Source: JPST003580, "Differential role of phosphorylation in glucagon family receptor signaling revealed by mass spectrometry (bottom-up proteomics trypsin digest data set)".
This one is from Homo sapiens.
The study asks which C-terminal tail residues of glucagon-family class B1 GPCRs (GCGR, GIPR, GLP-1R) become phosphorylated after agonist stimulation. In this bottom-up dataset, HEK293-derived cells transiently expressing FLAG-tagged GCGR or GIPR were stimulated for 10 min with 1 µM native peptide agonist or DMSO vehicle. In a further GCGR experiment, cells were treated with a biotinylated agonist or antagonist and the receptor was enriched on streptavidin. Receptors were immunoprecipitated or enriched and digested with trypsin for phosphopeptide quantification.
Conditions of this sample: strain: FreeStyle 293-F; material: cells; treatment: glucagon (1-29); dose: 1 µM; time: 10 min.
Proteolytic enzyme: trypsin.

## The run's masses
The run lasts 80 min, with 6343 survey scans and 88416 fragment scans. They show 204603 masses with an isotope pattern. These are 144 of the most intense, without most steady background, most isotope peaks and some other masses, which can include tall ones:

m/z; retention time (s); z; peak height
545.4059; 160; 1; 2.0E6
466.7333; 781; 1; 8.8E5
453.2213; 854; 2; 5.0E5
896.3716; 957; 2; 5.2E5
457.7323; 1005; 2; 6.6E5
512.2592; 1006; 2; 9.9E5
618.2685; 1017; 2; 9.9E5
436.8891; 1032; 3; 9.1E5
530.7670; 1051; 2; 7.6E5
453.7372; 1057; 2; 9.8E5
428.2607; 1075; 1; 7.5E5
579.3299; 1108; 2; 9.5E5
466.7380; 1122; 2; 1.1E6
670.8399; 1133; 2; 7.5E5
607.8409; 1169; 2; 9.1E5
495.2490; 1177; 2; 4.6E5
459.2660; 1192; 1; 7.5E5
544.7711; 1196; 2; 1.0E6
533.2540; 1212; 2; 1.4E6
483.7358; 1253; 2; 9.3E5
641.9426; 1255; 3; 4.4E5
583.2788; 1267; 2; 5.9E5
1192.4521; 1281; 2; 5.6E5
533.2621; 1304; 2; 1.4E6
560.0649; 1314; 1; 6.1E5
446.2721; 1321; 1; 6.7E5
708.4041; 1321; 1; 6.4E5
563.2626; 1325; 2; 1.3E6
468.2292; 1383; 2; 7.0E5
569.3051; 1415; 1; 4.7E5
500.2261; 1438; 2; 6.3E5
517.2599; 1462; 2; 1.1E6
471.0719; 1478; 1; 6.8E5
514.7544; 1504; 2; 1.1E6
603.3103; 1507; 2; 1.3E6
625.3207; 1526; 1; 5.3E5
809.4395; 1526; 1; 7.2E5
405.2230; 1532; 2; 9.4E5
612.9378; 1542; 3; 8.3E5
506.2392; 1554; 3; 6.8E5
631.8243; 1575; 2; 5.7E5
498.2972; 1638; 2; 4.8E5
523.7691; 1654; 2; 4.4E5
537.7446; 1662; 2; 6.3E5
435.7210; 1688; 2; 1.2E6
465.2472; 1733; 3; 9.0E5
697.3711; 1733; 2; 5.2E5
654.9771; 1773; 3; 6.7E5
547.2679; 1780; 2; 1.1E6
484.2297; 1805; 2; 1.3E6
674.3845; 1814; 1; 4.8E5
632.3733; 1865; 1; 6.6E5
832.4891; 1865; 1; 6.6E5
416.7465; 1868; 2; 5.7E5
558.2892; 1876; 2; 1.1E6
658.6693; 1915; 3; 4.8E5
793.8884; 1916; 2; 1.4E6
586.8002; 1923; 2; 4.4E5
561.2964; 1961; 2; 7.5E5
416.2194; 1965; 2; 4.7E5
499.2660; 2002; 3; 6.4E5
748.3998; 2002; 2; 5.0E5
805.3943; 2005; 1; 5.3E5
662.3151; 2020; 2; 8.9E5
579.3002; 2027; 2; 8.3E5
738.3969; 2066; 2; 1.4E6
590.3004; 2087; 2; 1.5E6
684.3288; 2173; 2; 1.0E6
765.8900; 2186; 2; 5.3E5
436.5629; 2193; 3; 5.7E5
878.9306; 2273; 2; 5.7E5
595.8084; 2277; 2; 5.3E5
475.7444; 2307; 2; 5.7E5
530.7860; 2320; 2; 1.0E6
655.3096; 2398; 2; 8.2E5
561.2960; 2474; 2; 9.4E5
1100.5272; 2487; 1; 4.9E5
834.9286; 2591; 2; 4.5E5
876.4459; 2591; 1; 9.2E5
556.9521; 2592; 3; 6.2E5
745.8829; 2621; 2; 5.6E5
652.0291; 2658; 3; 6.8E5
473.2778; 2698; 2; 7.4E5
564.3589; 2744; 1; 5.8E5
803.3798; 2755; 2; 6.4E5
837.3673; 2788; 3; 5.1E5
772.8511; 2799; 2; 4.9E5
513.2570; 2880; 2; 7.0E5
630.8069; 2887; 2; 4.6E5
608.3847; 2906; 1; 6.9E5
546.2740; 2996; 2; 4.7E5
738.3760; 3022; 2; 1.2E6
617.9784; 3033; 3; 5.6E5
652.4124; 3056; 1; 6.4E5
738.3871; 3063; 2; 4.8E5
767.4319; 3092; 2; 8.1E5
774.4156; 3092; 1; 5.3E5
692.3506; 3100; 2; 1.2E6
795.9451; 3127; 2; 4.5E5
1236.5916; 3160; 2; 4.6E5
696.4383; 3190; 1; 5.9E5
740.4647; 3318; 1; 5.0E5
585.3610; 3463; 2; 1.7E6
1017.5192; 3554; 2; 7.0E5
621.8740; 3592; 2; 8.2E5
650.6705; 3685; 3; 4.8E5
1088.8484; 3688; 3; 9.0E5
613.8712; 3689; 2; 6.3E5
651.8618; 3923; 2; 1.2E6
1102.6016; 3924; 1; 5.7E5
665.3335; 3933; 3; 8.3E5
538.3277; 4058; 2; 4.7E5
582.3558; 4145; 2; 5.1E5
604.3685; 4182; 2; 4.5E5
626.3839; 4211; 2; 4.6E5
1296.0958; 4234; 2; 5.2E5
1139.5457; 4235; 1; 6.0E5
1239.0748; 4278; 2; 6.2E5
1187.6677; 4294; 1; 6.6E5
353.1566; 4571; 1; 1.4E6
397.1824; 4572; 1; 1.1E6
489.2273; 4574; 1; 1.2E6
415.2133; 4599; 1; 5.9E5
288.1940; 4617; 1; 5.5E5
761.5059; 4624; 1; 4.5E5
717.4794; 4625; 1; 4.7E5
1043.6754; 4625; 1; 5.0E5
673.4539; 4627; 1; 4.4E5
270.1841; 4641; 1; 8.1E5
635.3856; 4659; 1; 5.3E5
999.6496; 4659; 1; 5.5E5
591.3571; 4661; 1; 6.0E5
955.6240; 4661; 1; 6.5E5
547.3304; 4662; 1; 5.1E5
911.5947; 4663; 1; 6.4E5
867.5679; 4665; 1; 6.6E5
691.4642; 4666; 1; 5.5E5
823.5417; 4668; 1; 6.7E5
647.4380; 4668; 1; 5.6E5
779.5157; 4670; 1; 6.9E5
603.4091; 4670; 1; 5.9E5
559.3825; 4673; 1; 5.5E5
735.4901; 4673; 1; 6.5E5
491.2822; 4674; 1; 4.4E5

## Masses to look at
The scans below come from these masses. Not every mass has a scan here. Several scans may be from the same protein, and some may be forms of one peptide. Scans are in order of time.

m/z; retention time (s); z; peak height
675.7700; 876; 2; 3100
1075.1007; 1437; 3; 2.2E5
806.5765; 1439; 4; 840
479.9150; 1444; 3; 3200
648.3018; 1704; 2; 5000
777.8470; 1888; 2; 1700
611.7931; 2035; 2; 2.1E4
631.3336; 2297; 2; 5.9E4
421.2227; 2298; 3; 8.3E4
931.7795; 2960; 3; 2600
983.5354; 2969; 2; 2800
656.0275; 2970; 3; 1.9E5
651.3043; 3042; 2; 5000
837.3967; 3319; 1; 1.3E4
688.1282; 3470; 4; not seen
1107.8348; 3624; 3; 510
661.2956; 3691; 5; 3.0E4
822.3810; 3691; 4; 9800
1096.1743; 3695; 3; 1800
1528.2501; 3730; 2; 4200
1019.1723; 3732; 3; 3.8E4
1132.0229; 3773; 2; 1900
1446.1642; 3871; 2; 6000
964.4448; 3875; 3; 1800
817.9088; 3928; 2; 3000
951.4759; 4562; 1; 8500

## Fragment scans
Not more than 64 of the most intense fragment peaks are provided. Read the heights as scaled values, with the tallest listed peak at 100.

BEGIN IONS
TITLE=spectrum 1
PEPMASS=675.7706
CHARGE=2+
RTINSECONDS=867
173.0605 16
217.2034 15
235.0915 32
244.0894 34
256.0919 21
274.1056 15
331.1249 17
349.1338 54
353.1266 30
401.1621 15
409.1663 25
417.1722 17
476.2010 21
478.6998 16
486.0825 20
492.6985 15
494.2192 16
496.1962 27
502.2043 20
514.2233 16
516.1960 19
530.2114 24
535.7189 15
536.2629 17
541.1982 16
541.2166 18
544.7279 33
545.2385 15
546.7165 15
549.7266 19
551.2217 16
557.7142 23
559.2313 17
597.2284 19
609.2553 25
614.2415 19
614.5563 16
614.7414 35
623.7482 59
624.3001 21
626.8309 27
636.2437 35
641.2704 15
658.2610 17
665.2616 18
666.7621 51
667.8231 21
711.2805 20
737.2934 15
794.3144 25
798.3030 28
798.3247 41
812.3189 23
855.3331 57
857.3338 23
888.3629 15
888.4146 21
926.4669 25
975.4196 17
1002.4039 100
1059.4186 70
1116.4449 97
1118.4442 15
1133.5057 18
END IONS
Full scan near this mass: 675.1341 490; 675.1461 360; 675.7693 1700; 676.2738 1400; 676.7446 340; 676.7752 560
Possible peptides: {"GGSGGSHGGGSGFGGES": "99%"}
From: Keratin, type I cytoskeletal 9 (KRT9, P35527) (or a close relative), a common contaminant
Labelled peaks: y2 (235.0915) | internal-GGE (244.0894) | y3-H2O (274.1056) | y4-H2O (331.1249) | y4 (349.1338) | b13-H2O 2+ (492.6985) | y5 (496.1962) | b14 2+ (530.2114) | y13 2+ (546.7165) | b15-H2O 2+ (549.7266) | b8 (597.2284) | b16-H2O 2+ (614.2415) | b9-H2O (636.2437) | p-H2O 2+ (666.7621) | b10 (711.2805) | b11 (798.3030) | b12 (855.3331) | b13 (1002.4039) | b14 (1059.4186) | b15 (1116.4449)

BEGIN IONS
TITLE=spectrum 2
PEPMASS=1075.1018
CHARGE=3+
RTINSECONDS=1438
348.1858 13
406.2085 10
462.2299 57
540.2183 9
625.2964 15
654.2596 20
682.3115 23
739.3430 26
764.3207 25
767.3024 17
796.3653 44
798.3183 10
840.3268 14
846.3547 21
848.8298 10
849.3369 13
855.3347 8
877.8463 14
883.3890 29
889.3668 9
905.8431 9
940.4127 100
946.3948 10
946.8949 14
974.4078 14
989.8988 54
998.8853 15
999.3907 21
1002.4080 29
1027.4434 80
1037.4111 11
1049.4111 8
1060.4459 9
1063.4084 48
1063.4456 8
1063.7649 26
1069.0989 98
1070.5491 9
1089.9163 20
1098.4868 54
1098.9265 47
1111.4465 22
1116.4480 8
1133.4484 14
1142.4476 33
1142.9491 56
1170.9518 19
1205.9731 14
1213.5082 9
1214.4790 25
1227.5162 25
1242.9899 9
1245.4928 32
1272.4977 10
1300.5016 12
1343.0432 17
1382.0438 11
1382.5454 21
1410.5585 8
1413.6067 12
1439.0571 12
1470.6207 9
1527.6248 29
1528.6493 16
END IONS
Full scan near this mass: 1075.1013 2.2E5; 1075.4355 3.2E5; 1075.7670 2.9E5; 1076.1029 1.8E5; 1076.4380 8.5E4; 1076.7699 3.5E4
Relative to scan 1, the neutral mass is about 1872.76 Da heavier. Recurring here: scan 1's b11, b12, b13 and b15.
Possible peptides: {"GGSGGSHGGGSGFGGESGGSYGGGEEASGSGGGYGGGSGK": "99%"}
From: Keratin, type I cytoskeletal 9 (KRT9, P35527) (or a close relative), a common contaminant
Labelled peaks: y4 (348.1858) | y6 (462.2299) | b7 (540.2183) | y7 (625.2964) | b9 (654.2596) | y8 (682.3115) | y9 (739.3430) | y19 2+ (764.3207) | b20 2+ (767.3024) | y10 (796.3653) | b11 (798.3183) | b21 2+ (848.8298) | b21 2+ isotope (849.3369) | b12 (855.3347) | y11 (883.3890) | y21 2+ (889.3668) | b23 2+ (905.8431) | y12 (940.4127) | y23 2+ (946.3948) | y23 2+ isotope (946.8949) | a13 (974.4078) | y24 2+ (989.8988) | b25 2+ (998.8853) | b25 2+ isotope (999.3907) | b13 (1002.4080) | y13 (1027.4434) | b26 2+ (1063.4084) | p-H2O 3+ (1069.0989) | b27-H2O 2+ (1089.9163) | y14 (1098.4868) | b27 2+ (1098.9265) | y27 2+ (1111.4465) | b15 (1116.4480) | b28-H2O 2+ (1133.4484) | b28 2+ (1142.4476) | b28 2+ isotope (1142.9491) | b29 2+ (1170.9518) | y29 2+ (1213.5082) | b30 2+ (1214.4790) | y15 (1227.5162) | b31 2+ (1242.9899) | b16 (1245.4928) | y17 (1413.6067) | y18 (1470.6207) | y19 (1527.6248)

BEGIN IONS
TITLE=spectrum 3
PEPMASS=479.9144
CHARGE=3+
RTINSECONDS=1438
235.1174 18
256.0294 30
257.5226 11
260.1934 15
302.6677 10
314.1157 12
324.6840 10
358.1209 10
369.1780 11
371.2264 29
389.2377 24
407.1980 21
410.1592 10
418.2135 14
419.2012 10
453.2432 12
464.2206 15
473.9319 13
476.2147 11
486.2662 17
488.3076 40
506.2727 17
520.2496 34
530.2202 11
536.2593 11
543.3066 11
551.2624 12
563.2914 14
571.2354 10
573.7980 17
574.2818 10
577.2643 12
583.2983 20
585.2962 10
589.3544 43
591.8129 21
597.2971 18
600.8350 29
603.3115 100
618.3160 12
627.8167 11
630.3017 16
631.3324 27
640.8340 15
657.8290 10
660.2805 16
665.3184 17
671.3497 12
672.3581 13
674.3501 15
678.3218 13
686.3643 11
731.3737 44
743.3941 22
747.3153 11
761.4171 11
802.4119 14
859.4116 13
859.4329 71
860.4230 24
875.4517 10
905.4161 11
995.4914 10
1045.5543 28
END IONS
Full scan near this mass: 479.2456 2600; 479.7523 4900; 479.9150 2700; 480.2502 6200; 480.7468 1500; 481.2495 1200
Possible peptides: {"ASPHAVDGNTVELK": "99%"}
From: Heterogeneous nuclear ribonucleoprotein A0 (HNRNPA0, Q13151)
Labelled peaks: y2 (260.1934) | y3-H2O (371.2264) | y3 (389.2377) | b5 (464.2206) | y4 (488.3076) | internal-PHAVD (520.2496) | b6 (563.2914) | y11-NH3 2+ (583.2983) | y5 (589.3544) | y11 2+ (591.8129) | y12-H2O 2+ (631.3324) | b7 (678.3218) | y6-NH3 (686.3643) | y7-NH3 (743.3941) | y8 (875.4517) | y10 (1045.5543)

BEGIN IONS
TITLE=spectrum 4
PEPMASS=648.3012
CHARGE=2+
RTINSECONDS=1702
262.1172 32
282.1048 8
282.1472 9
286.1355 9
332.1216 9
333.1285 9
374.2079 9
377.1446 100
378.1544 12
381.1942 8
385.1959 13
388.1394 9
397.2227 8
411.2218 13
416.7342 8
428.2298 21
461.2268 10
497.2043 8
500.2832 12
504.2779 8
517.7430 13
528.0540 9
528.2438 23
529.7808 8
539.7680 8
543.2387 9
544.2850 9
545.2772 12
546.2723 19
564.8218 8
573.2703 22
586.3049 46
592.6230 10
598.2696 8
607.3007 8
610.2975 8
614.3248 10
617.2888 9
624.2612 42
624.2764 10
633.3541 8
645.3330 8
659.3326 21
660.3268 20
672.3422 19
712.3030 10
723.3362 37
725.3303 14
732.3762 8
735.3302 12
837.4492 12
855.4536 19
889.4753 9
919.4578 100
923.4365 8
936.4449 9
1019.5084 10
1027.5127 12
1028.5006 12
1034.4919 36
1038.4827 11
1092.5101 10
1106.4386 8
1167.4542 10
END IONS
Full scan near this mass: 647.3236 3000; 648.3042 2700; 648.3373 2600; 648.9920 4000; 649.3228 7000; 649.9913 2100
Possible peptides: {"(+57.02)-FGDPVVQSDM(+15.99)K": "30%"}
From: Heat shock 70 kDa protein 1A (HSPA1A, P0DMV8), if the peptide is right
Labelled peaks: b2 (262.1172) | b3 (377.1446) | internal-DPVV (411.2218) | y9 2+ (517.7430) | a5 (545.2772) | b5 (573.2703) | y5 (624.2612) | b6 (672.3422) | y6 (723.3362) | y8-CH4SO (855.4536) | y8 (919.4578) | y10-CH4SO (1027.5127) | y9 (1034.4919)

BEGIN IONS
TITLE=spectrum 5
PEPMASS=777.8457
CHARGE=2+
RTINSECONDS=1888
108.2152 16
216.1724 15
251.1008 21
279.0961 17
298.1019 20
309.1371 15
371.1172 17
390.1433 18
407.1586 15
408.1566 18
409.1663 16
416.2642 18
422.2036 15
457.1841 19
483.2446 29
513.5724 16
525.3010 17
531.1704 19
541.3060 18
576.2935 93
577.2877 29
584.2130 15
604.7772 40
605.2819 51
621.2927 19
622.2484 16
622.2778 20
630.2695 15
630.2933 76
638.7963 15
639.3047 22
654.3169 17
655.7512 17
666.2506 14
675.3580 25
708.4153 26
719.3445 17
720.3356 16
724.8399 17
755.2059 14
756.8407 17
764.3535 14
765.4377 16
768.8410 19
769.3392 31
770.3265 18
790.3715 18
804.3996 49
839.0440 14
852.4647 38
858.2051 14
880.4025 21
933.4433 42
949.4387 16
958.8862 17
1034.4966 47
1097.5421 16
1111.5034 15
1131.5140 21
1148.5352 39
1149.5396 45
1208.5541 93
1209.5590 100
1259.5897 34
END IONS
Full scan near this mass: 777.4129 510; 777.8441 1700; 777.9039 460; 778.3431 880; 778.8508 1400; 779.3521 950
Possible peptides: {"DYQNTEEVC(+57.02)QLR": "99%"}
From: Kinetochore-associated protein 1 (KNTC1, P50748)
Labelled peaks: a2 (251.1008) | b2 (279.0961) | b3 (407.1586) | y3 (416.2642) | y4 (576.2935) | b5 (622.2484) | y10-NH3 2+ (630.2933) | y10 2+ (638.7963) | y5 (675.3580) | y11 2+ (720.3356) | p-H2O 2+ (768.8410) | p-NH3 2+ (769.3392) | y6 (804.3996) | y7 (933.4433) | y8 (1034.4966) | y9-NH3 (1131.5140) | y9 (1148.5352) | y9 isotope (1149.5396) | y10-NH3 (1259.5897)

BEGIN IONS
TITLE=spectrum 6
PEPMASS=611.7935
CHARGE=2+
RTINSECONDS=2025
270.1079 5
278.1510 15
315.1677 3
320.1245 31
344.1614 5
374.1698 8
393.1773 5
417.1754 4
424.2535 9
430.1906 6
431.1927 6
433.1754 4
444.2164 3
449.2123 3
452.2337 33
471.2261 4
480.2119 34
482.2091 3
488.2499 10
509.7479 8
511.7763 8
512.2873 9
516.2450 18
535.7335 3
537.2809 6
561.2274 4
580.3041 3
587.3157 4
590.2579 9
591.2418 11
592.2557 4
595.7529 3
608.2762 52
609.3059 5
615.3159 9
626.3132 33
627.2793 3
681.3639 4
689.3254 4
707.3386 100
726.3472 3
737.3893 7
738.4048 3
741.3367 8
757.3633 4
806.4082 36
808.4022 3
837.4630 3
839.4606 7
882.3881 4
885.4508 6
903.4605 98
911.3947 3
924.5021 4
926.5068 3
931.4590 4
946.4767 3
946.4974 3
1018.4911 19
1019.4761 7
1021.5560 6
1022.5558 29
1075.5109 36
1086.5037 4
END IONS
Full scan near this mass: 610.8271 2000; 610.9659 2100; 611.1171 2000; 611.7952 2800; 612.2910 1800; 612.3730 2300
Possible peptides: {"FGDPVVQSDMK": "99%"}
From: Heat shock 70 kDa protein 1A (HSPA1A, P0DMV8)
Labelled peaks: internal-GDP (270.1079) | y2 (278.1510) | internal-VQS (315.1677) | b3 (320.1245) | y3 (393.1773) | b4 (417.1754) | internal-PVVQ (424.2535) | internal-VQSD (430.1906) | y8 2+ (452.2337) | y4 (480.2119) | a5 (488.2499) | y9 2+ (509.7479) | b5 (516.2450) | a6 (587.3157) | y5-H2O (590.2579) | y5-NH3 (591.2418) | y5 (608.2762) | b6 (615.3159) | internal-PVVQSD (626.3132) | y6-H2O (689.3254) | y6 (707.3386) | b7-NH3 (726.3472) | y7 (806.4082) | y8-H2O (885.4508) | y8 (903.4605) | y9 (1018.4911) | y10 (1075.5109)

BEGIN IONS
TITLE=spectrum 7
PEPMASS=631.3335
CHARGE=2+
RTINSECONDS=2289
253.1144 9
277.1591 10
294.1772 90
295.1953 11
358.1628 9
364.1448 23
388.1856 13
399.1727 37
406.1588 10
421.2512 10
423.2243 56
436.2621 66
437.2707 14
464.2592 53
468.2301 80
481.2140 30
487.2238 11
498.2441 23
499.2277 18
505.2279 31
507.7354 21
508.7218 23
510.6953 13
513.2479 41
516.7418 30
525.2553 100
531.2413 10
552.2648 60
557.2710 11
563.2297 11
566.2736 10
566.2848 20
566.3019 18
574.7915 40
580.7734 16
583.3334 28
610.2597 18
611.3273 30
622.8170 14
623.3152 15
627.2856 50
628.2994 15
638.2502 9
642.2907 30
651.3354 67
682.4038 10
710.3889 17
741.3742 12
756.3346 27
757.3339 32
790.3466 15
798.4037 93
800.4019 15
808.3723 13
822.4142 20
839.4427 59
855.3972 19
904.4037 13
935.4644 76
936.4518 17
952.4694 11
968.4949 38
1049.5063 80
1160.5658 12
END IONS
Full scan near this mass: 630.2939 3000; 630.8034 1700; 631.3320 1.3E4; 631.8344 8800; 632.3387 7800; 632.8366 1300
Possible peptides: {"LVNHFVEEFK": "99%"}
From: Heat shock 70 kDa protein 1A (HSPA1A, P0DMV8)
Labelled peaks: y2-NH3 (277.1591) | y2 (294.1772) | internal-VEE (358.1628) | internal-EEF (406.1588) | y3 (423.2243) | b4 (464.2592) | y7 2+ (468.2301) | internal-VNHF (498.2441) | internal-FVEE (505.2279) | internal-HFVE (513.2479) | y8-NH3 2+ (516.7418) | y8 2+ (525.2553) | y4 (552.2648) | y9-NH3 2+ (566.2736) | y9 2+ (574.7915) | a5 (583.3334) | b5 (611.3273) | p-NH3 2+ (622.8170) | p-NH3 2+ isotope (623.3152) | y5 (651.3354) | a6 (682.4038) | b6 (710.3889) | y6 (798.4037) | b7-NH3 (822.4142) | b7 (839.4427) | y7 (935.4644) | b8 (968.4949) | y8 (1049.5063)

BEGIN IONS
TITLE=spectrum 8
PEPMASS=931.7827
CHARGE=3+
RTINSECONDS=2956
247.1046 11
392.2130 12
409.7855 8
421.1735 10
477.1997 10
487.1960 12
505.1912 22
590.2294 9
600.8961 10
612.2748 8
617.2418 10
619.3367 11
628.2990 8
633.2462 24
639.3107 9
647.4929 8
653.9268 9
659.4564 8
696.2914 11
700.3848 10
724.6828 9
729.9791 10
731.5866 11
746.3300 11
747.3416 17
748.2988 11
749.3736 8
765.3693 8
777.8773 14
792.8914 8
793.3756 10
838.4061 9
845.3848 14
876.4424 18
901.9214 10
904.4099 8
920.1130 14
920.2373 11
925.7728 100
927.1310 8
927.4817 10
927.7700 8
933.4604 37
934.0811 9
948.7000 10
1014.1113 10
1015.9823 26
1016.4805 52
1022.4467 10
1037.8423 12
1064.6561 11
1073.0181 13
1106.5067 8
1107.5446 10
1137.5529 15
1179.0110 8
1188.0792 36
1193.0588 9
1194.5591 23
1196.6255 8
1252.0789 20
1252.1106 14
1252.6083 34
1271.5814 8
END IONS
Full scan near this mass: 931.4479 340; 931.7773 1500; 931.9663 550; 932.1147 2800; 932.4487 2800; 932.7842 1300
Possible peptides: {"QYETQITQIEHEVSSSGQEVQSSAK": "90%"}
From: Keratin, type I cytoskeletal 9 (KRT9, P35527) (or a close relative), a common contaminant
Labelled peaks: y4 (392.2130) | b3 (421.1735) | b4-NH3 (505.1912) | y6 (619.3367) | b5-NH3 (633.2462) | b6-NH3 (746.3300) | y8 (876.4424) | p-H2O 3+ (925.7728) | y9 (933.4604) | y19 2+ (1015.9823) | y19 2+ isotope (1016.4805) | y12 (1194.5591)

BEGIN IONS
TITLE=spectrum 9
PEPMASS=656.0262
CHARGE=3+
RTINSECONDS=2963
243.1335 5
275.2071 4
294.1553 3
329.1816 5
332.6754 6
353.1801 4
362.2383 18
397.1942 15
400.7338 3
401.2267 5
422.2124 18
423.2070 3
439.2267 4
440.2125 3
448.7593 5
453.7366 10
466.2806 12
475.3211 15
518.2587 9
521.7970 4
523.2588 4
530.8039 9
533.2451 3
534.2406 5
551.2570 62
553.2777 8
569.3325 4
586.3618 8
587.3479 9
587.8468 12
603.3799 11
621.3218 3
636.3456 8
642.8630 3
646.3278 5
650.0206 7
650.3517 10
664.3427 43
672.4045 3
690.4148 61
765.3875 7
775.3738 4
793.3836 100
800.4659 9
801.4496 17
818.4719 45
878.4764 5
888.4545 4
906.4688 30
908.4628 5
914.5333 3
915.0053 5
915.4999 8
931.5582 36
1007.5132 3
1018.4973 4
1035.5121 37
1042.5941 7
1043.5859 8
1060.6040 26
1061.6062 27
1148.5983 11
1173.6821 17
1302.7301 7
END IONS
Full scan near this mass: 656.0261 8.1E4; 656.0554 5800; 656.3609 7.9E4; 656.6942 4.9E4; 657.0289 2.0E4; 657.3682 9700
Possible peptides: {"HGVQELEIELQSQLSKK": "99%"}
From: Keratin, type I cytoskeletal 9 (KRT9, P35527) (or a close relative), a common contaminant
Labelled peaks: internal-EL (243.1335) | y2 (275.2071) | b3 (294.1553) | internal-LQS (329.1816) | b6 2+ (332.6754) | y3 (362.2383) | b7 2+ (397.1942) | y7-H2O 2+ (400.7338) | y7-NH3 2+ (401.2267) | b4 (422.2124) | b8 2+ (453.7366) | y8 2+ (466.2806) | y4 (475.3211) | b9 2+ (518.2587) | y9-H2O 2+ (521.7970) | a5 (523.2588) | y9 2+ (530.8039) | b5-H2O (533.2451) | b5 (551.2570) | y5-NH3 (586.3618) | y10 2+ (587.3479) | y10 2+ isotope (587.8468) | y5 (603.3799) | a6 (636.3456) | y11-H2O 2+ (642.8630) | b6-H2O (646.3278) | p-H2O 3+ (650.0206) | p-NH3 3+ (650.3517) | b6 (664.3427) | y6-H2O (672.4045) | y6 (690.4148) | a7 (765.3875) | b7-H2O (775.3738) | b7 (793.3836) | y7-H2O (800.4659) | y7-NH3 (801.4496) | y7 (818.4719) | a8 (878.4764) | b8-H2O (888.4545) | b8 (906.4688) | y8-NH3 (914.5333) | y16 2+ (915.0053) | y16 2+ isotope (915.4999) | y8 (931.5582) | a9 (1007.5132) | b9-NH3 (1018.4973) | b9 (1035.5121) | y9-H2O (1042.5941) | y9-NH3 (1043.5859) | y9 (1060.6040) | y9 isotope (1061.6062) | b10 (1148.5983) | y10 (1173.6821) | y11 (1302.7301)

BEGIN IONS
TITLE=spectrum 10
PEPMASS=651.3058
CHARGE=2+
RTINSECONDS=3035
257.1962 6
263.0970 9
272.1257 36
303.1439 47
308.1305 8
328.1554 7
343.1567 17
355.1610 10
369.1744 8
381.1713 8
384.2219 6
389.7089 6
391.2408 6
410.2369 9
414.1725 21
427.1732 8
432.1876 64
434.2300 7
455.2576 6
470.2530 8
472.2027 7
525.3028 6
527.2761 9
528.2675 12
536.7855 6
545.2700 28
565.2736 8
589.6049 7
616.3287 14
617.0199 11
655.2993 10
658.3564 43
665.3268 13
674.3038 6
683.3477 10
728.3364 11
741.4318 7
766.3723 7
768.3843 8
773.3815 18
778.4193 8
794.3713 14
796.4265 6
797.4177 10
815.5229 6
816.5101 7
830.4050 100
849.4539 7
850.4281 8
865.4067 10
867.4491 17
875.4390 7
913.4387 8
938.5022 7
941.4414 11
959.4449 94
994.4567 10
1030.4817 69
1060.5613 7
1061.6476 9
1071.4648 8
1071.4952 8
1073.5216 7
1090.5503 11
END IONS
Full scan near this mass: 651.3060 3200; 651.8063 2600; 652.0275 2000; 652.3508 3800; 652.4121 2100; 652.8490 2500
Possible peptides: {"GDVAEGDLIEHF": "99%"}
From: Heterogeneous nuclear ribonucleoprotein A0 (HNRNPA0, Q13151)
Labelled peaks: b3 (272.1257) | y2 (303.1439) | b4 (343.1567) | y3-H2O (414.1725) | y3 (432.1876) | b5 (472.2027) | y4 (545.2700) | y10 2+ (565.2736) | y5 (658.3564) | y6 (773.3815) | y7 (830.4050) | y8-H2O (941.4414) | y8 (959.4449) | y9 (1030.4817)

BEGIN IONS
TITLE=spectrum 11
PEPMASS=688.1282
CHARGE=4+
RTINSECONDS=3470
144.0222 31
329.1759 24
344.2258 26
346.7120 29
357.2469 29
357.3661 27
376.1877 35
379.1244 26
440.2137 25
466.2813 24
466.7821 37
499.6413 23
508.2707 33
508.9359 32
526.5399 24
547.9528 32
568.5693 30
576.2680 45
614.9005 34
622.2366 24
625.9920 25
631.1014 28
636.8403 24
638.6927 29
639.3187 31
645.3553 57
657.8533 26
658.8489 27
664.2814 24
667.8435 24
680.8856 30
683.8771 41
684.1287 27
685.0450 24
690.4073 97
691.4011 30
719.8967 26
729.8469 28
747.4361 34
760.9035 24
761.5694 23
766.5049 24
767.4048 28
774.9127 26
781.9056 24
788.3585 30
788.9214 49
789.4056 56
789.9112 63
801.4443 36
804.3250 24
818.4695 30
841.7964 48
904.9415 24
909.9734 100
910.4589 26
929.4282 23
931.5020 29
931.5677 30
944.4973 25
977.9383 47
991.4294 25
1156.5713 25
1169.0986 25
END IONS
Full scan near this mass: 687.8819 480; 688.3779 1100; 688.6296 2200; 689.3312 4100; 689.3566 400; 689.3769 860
Possible peptides: {"EVTQLRH(+57.02)GVQELEIELQSQLSKK": "25%", "EVTQLRHGVQE(+57.02)LEIELQSQLSKK": "10%", "(+57.02)-EVTQLRHGVQELEIELQSQLSKK": "5%"}
These differ only in where the modification sits.
From: Keratin, type I cytoskeletal 9 (KRT9, P35527) (or a close relative), a common contaminant, if the peptide is right
Labelled peaks under the best match: y3-H2O (344.2258) | b4-H2O (440.2137) | y8 2+ (466.2813) | y21 4+ (631.1014) | b11-H2O 2+ (658.8489) | b11 2+ (667.8435) | p-NH3 4+ (683.8771) | p-NH3 4+ isotope (684.1287) | y6 (690.4073) | b13 2+ (788.9214) | y7-NH3 (801.4443) | y7 (818.4695) | b15 2+ (909.9734) | y8 (931.5677)

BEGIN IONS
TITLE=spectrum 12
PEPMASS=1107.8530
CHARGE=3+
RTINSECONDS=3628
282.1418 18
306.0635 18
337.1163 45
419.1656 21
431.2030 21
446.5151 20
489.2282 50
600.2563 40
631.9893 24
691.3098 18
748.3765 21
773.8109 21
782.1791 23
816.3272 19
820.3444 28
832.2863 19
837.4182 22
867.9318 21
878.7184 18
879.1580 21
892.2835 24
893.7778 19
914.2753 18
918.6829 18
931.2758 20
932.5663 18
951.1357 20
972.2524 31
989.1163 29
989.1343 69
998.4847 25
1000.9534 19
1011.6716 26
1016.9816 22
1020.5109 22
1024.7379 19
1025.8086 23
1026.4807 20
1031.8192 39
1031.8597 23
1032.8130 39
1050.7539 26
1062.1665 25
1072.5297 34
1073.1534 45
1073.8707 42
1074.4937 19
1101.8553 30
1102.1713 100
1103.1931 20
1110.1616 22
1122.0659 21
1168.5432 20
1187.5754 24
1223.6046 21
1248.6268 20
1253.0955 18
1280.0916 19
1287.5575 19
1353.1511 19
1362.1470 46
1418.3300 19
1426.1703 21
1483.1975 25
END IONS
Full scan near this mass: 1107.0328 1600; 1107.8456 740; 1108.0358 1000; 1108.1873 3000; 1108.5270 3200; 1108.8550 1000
Possible peptides: unknown

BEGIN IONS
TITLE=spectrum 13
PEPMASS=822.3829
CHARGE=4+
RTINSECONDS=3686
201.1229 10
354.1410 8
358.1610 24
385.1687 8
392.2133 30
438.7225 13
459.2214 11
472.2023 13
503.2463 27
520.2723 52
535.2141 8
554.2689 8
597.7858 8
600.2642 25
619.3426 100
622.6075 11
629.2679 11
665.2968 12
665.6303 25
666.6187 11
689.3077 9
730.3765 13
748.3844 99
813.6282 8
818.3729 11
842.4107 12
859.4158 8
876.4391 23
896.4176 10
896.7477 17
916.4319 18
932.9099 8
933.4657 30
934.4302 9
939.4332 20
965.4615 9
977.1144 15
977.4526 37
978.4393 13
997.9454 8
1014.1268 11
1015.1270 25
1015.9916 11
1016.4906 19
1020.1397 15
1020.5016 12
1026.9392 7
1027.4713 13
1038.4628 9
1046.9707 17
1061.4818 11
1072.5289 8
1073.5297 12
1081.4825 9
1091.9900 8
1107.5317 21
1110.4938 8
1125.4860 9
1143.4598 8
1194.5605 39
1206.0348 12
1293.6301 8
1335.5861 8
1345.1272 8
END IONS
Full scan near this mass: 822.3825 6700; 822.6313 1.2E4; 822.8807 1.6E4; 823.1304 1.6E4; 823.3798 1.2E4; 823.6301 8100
Relative to scan 8, the neutral mass is about 493.18 Da heavier. The peaks in common include scan 8's y4, y6, y8, y9, y12 and y19 2+.
Possible peptides: {"DIENQYETQITQIEHEVSSSGQEVQSSAK + a sodium ion in place of a proton (+21.982 Da) (site open)": "90%"}
From: Keratin, type I cytoskeletal 9 (KRT9, P35527) (or a close relative), a common contaminant
Labelled peaks: a2 (201.1229) | b3 (358.1610) | y4 (392.2133) | y8 2+ (438.7225) | b4 (472.2023) | y5-NH3 (503.2463) | y5 (520.2723) | internal-ENQY (535.2141) | y11 2+ (554.2689) | y12 2+ (597.7858) | b5 (600.2642) | y6 (619.3426) | y7-H2O (730.3765) | y7 (748.3844) | y8-NH3 (859.4158) | y8 (876.4391) | y24 3+ (896.4176) | y24 3+ isotope (896.7477) | y9-NH3 (916.4319) | b15 2+ (932.9099) | y9 (933.4657) | y18 2+ (965.4615) | y26 3+ (977.1144) | y26 3+ isotope (977.4526) | y19 2+ (1015.9916) | y19 2+ isotope (1016.4906) | y27 3+ (1020.1397) | y10 (1020.5016) | b17-NH3 2+ (1038.4628) | b17 2+ (1046.9707) | y20 2+ (1072.5289) | b18-H2O 2+ (1081.4825) | y11 (1107.5317) | b19-NH3 2+ (1125.4860) | b9 (1143.4598) | y12 (1194.5605) | b21 2+ (1206.0348) | y13 (1293.6301)

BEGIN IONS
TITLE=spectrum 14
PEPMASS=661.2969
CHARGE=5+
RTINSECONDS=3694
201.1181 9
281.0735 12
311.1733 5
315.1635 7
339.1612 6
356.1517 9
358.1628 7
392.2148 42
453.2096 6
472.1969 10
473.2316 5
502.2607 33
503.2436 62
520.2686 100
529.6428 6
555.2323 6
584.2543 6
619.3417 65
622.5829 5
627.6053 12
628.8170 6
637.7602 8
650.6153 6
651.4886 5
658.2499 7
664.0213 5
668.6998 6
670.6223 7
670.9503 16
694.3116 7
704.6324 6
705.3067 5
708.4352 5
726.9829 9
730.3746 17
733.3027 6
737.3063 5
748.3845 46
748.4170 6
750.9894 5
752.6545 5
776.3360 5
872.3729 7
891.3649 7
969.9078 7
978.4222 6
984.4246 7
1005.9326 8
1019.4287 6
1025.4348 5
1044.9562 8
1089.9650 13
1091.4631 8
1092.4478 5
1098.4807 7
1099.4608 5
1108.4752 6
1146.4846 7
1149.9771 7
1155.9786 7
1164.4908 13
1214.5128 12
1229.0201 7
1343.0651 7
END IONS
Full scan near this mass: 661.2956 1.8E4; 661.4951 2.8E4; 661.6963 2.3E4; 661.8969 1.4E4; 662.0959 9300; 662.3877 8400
Possible peptides: {"DIENQYETQITQIEHEVSSSGQEVQSSAK with a calcium ion in place of two protons (+37.947 Da); the site is not settled": "40%"}
From: Keratin, type I cytoskeletal 9 (KRT9, P35527) (or a close relative), a common contaminant, if the peptide is right
Labelled peaks: b3 (358.1628) | y4 (392.2148) | internal-HEVS (453.2096) | b4 (472.1969) | y5-H2O (502.2607) | y5-NH3 (503.2436) | y5 (520.2686) | y6 (619.3417) | y7-H2O (730.3746) | y7 (748.3845) | y27 3+ (1025.4348) | b18-NH3 2+ (1089.9650) | b18 2+ (1098.4807)

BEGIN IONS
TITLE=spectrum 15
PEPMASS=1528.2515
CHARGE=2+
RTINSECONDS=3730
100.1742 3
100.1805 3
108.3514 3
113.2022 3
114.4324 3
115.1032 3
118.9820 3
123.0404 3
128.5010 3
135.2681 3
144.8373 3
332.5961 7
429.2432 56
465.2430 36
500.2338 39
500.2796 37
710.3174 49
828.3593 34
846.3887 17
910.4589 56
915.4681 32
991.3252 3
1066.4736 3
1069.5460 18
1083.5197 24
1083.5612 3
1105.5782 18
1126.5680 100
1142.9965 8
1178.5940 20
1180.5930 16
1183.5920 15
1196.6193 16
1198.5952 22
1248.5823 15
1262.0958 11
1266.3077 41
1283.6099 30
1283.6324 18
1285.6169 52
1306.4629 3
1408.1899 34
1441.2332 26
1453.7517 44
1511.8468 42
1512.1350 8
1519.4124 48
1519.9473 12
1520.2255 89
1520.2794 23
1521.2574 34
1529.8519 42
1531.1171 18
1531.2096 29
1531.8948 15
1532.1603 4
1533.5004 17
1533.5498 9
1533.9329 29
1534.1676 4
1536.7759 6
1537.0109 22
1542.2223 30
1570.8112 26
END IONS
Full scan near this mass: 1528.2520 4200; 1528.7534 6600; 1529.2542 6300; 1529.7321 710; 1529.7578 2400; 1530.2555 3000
Possible peptides: {"ELEQVC(+57.02)NPIISGLYQGAGGPGPGGFGAQGPK": "90%"}
From: Heat shock 70 kDa protein 1A (HSPA1A, P0DMV8)
Labelled peaks: y4 (429.2432) | b4 (500.2338) | y5 (500.2796) | y10 (915.4681) | b9-NH3 (1066.4736) | y12 (1069.5460) | b9 (1083.5197) | y24-NH3 2+ (1083.5612) | y13 (1126.5680) | b10-H2O (1178.5940) | y14 (1183.5920) | b10 (1196.6193) | b11 (1283.6324) | b13 (1453.7517)

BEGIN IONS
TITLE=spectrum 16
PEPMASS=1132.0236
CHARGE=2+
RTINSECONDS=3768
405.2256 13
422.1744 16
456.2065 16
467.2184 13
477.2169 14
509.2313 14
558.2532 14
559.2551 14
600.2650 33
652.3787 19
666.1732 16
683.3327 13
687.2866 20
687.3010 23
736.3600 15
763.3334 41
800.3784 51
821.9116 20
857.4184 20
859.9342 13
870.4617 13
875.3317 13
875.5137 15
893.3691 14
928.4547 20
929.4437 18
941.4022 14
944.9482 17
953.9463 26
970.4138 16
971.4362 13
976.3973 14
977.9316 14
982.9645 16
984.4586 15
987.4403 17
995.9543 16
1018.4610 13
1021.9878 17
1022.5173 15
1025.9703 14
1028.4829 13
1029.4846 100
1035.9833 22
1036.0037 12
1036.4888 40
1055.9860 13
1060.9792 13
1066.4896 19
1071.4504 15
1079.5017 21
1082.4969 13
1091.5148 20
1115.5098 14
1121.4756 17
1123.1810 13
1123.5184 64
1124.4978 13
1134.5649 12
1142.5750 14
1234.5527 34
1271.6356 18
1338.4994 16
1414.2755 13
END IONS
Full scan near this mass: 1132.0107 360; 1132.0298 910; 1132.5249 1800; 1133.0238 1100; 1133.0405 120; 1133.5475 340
Possible peptides: {"DIENQYETQITQIEHEVSS": "99%"}
From: Keratin, type I cytoskeletal 9 (KRT9, P35527) (or a close relative), a common contaminant
Labelled peaks: y5 (558.2532) | b5 (600.2650) | y6 (687.3010) | b6 (763.3334) | y7 (800.3784) | b7-NH3 (875.3317) | y8 (928.4547) | y16-NH3 2+ (944.9482) | b8-NH3 (976.3973) | b16-NH3 2+ (977.9316) | y9 (1029.4846) | b17 2+ (1035.9833) | b17 2+ isotope (1036.4888) | b18 2+ (1079.5017) | b9 (1121.4756) | p-NH3 2+ (1123.5184) | y10 (1142.5750) | b10 (1234.5527)

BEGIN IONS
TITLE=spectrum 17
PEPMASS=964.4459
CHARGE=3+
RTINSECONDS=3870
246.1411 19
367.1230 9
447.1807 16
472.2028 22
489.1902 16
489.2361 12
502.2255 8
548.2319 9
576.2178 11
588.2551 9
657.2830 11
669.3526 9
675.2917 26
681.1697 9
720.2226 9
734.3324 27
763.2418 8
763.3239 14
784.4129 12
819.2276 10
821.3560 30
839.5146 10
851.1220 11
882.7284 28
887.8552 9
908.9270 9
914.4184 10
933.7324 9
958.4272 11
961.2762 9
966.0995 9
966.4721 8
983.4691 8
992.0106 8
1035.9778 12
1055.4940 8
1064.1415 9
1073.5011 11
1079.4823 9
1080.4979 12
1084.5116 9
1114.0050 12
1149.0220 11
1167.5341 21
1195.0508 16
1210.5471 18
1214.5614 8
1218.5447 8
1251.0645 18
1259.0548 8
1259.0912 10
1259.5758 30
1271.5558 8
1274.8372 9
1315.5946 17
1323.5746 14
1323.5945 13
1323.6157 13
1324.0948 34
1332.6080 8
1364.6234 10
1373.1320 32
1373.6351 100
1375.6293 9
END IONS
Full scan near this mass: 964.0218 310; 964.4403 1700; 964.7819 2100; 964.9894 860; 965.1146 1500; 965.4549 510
Compared with scan 16, this peptide measures about 628.28 Da heavier. The peaks in common include that scan's b6, b17 2+ and b18 2+. Shifted by that mass: scan 16's y6 to 1315.5946 (y12 here).
Possible peptides: {"DIENQYETQITQIEHEVSSSGQEVQ": "90%"}
From: Keratin, type I cytoskeletal 9 (KRT9, P35527) (or a close relative), a common contaminant
Labelled peaks: y2 (246.1411) | b4 (472.2028) | y7 (734.3324) | b6 (763.3239) | y8 (821.3560) | p-H2O 3+ (958.4272) | b17 2+ (1035.9778) | b18 2+ (1079.4823) | b19-H2O 2+ (1114.0050) | b21 2+ (1195.0508) | y21 2+ (1210.5471) | b22 2+ (1259.0548) | y12 (1315.5946) | b23 2+ (1323.5945) | b23 2+ isotope (1324.0948) | b24-NH3 2+ (1364.6234) | b24 2+ (1373.1320) | b24 2+ isotope (1373.6351)

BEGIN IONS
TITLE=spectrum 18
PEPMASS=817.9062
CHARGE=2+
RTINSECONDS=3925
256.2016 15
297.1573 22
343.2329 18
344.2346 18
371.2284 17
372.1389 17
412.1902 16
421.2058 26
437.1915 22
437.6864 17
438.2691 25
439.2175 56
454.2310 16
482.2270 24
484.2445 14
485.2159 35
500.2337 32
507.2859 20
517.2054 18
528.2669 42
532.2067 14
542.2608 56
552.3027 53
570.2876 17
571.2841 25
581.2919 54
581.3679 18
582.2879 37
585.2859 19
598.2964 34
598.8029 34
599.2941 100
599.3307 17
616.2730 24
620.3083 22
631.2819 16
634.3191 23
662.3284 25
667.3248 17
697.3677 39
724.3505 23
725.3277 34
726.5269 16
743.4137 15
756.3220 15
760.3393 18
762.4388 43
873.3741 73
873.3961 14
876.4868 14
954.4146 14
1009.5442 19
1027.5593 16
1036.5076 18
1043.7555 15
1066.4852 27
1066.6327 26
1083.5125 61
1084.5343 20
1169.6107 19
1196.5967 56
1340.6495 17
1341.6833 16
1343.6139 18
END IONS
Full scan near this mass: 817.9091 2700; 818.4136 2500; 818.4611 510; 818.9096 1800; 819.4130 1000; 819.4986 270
Relative to scan 15, this peptide measures about 1420.69 Da lighter. Recurring here: scan 15's b4, b9 and b10.
Possible peptides: {"ELEQVC(+57.02)NPIISGLY": "99%"}
From: Heat shock 70 kDa protein 1A (HSPA1A, P0DMV8)
Labelled peaks: internal-IISG (371.2284) | y4-H2O (421.2058) | internal-NPII (438.2691) | y4 (439.2175) | b4-H2O (482.2270) | internal-C(+57.02)NPI (485.2159) | b4 (500.2337) | internal-EQVC(+57.02) (517.2054) | y5 (552.3027) | b5-H2O (581.2919) | internal-PIISGL (581.3679) | y7 (762.4388) | b7 (873.3741) | y8 (876.4868) | y9 (1036.5076) | b9-NH3 (1066.4852) | b9 (1083.5125) | b10 (1196.5967) | b12 (1340.6495)

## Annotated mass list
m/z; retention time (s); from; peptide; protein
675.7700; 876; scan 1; GGSGGSHGGGSGFGGES; KRT9 (or a close relative), a contaminant
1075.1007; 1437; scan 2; GGSGGSHGGGSGFGGESGGSYGGGEEASGSGGGYGGGSGK; KRT9 (or a close relative), a contaminant
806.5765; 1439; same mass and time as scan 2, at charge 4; GGSGGSHGGGSGFGGESGGSYGGGEEASGSGGGYGGGSGK; KRT9 (or a close relative), a contaminant
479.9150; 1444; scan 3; ASPHAVDGNTVELK; HNRNPA0
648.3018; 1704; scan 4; (+57.02)-FGDPVVQSDM(+15.99)K (only a guess); HSPA1A, if the peptide is right
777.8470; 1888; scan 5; DYQNTEEVC(+57.02)QLR; KNTC1
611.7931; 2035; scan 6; FGDPVVQSDMK; HSPA1A
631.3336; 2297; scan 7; LVNHFVEEFK; HSPA1A
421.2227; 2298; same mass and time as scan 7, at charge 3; LVNHFVEEFK; HSPA1A
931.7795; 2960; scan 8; QYETQITQIEHEVSSSGQEVQSSAK; KRT9 (or a close relative), a contaminant
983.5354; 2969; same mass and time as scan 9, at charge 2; HGVQELEIELQSQLSKK; KRT9 (or a close relative), a contaminant
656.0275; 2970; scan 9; HGVQELEIELQSQLSKK; KRT9 (or a close relative), a contaminant
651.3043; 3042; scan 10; GDVAEGDLIEHF; HNRNPA0
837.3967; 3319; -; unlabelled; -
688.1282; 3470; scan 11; EVTQLRH(+57.02)GVQELEIELQSQLSKK (only a guess); KRT9 (or a close relative), a contaminant, if the peptide is right
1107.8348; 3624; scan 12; unlabelled; -
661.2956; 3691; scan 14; DIENQYETQITQIEHEVSSSGQEVQSSAK and a calcium ion in place of two protons (+37.947 Da), position not fixed by the fragments (only a guess); KRT9 (or a close relative), a contaminant, if the peptide is right
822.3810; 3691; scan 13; DIENQYETQITQIEHEVSSSGQEVQSSAK plus a sodium ion in place of a proton (+21.982 Da), site not determined; KRT9 (or a close relative), a contaminant
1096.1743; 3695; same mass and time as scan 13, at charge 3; DIENQYETQITQIEHEVSSSGQEVQSSAK and a sodium ion in place of a proton (+21.982 Da), position not fixed by the fragments; KRT9 (or a close relative), a contaminant
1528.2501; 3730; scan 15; ELEQVC(+57.02)NPIISGLYQGAGGPGPGGFGAQGPK; HSPA1A
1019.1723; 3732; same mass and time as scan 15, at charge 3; ELEQVC(+57.02)NPIISGLYQGAGGPGPGGFGAQGPK; HSPA1A
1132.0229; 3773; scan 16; DIENQYETQITQIEHEVSS; KRT9 (or a close relative), a contaminant
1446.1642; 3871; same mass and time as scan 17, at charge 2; DIENQYETQITQIEHEVSSSGQEVQ; KRT9 (or a close relative), a contaminant
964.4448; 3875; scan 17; DIENQYETQITQIEHEVSSSGQEVQ; KRT9 (or a close relative), a contaminant
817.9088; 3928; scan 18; ELEQVC(+57.02)NPIISGLY; HSPA1A
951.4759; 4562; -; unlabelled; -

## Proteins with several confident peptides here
- Scans 1, 2, 8, 9, 13, 16 and 17: 7 peptides of Keratin, type I cytoskeletal 9 (KRT9, P35527), a common contaminant. These scans cover residues 340-368, 375-391 and 580-619 of its 623 residues. Scans 11 and 14 may belong here too.
- Scans 3 and 10: 2 peptides of Heterogeneous nuclear ribonucleoprotein A0 (HNRNPA0, Q13151). These scans cover residues 67-80 and 107-118 of its 305 residues.
- Scans 6, 7, 15 and 18: 4 peptides of Heat shock 70 kDa protein 1A (HSPA1A, P0DMV8). These scans cover residues 78-88, 237-246 and 598-628 of its 641 residues. Scan 4 may belong here too.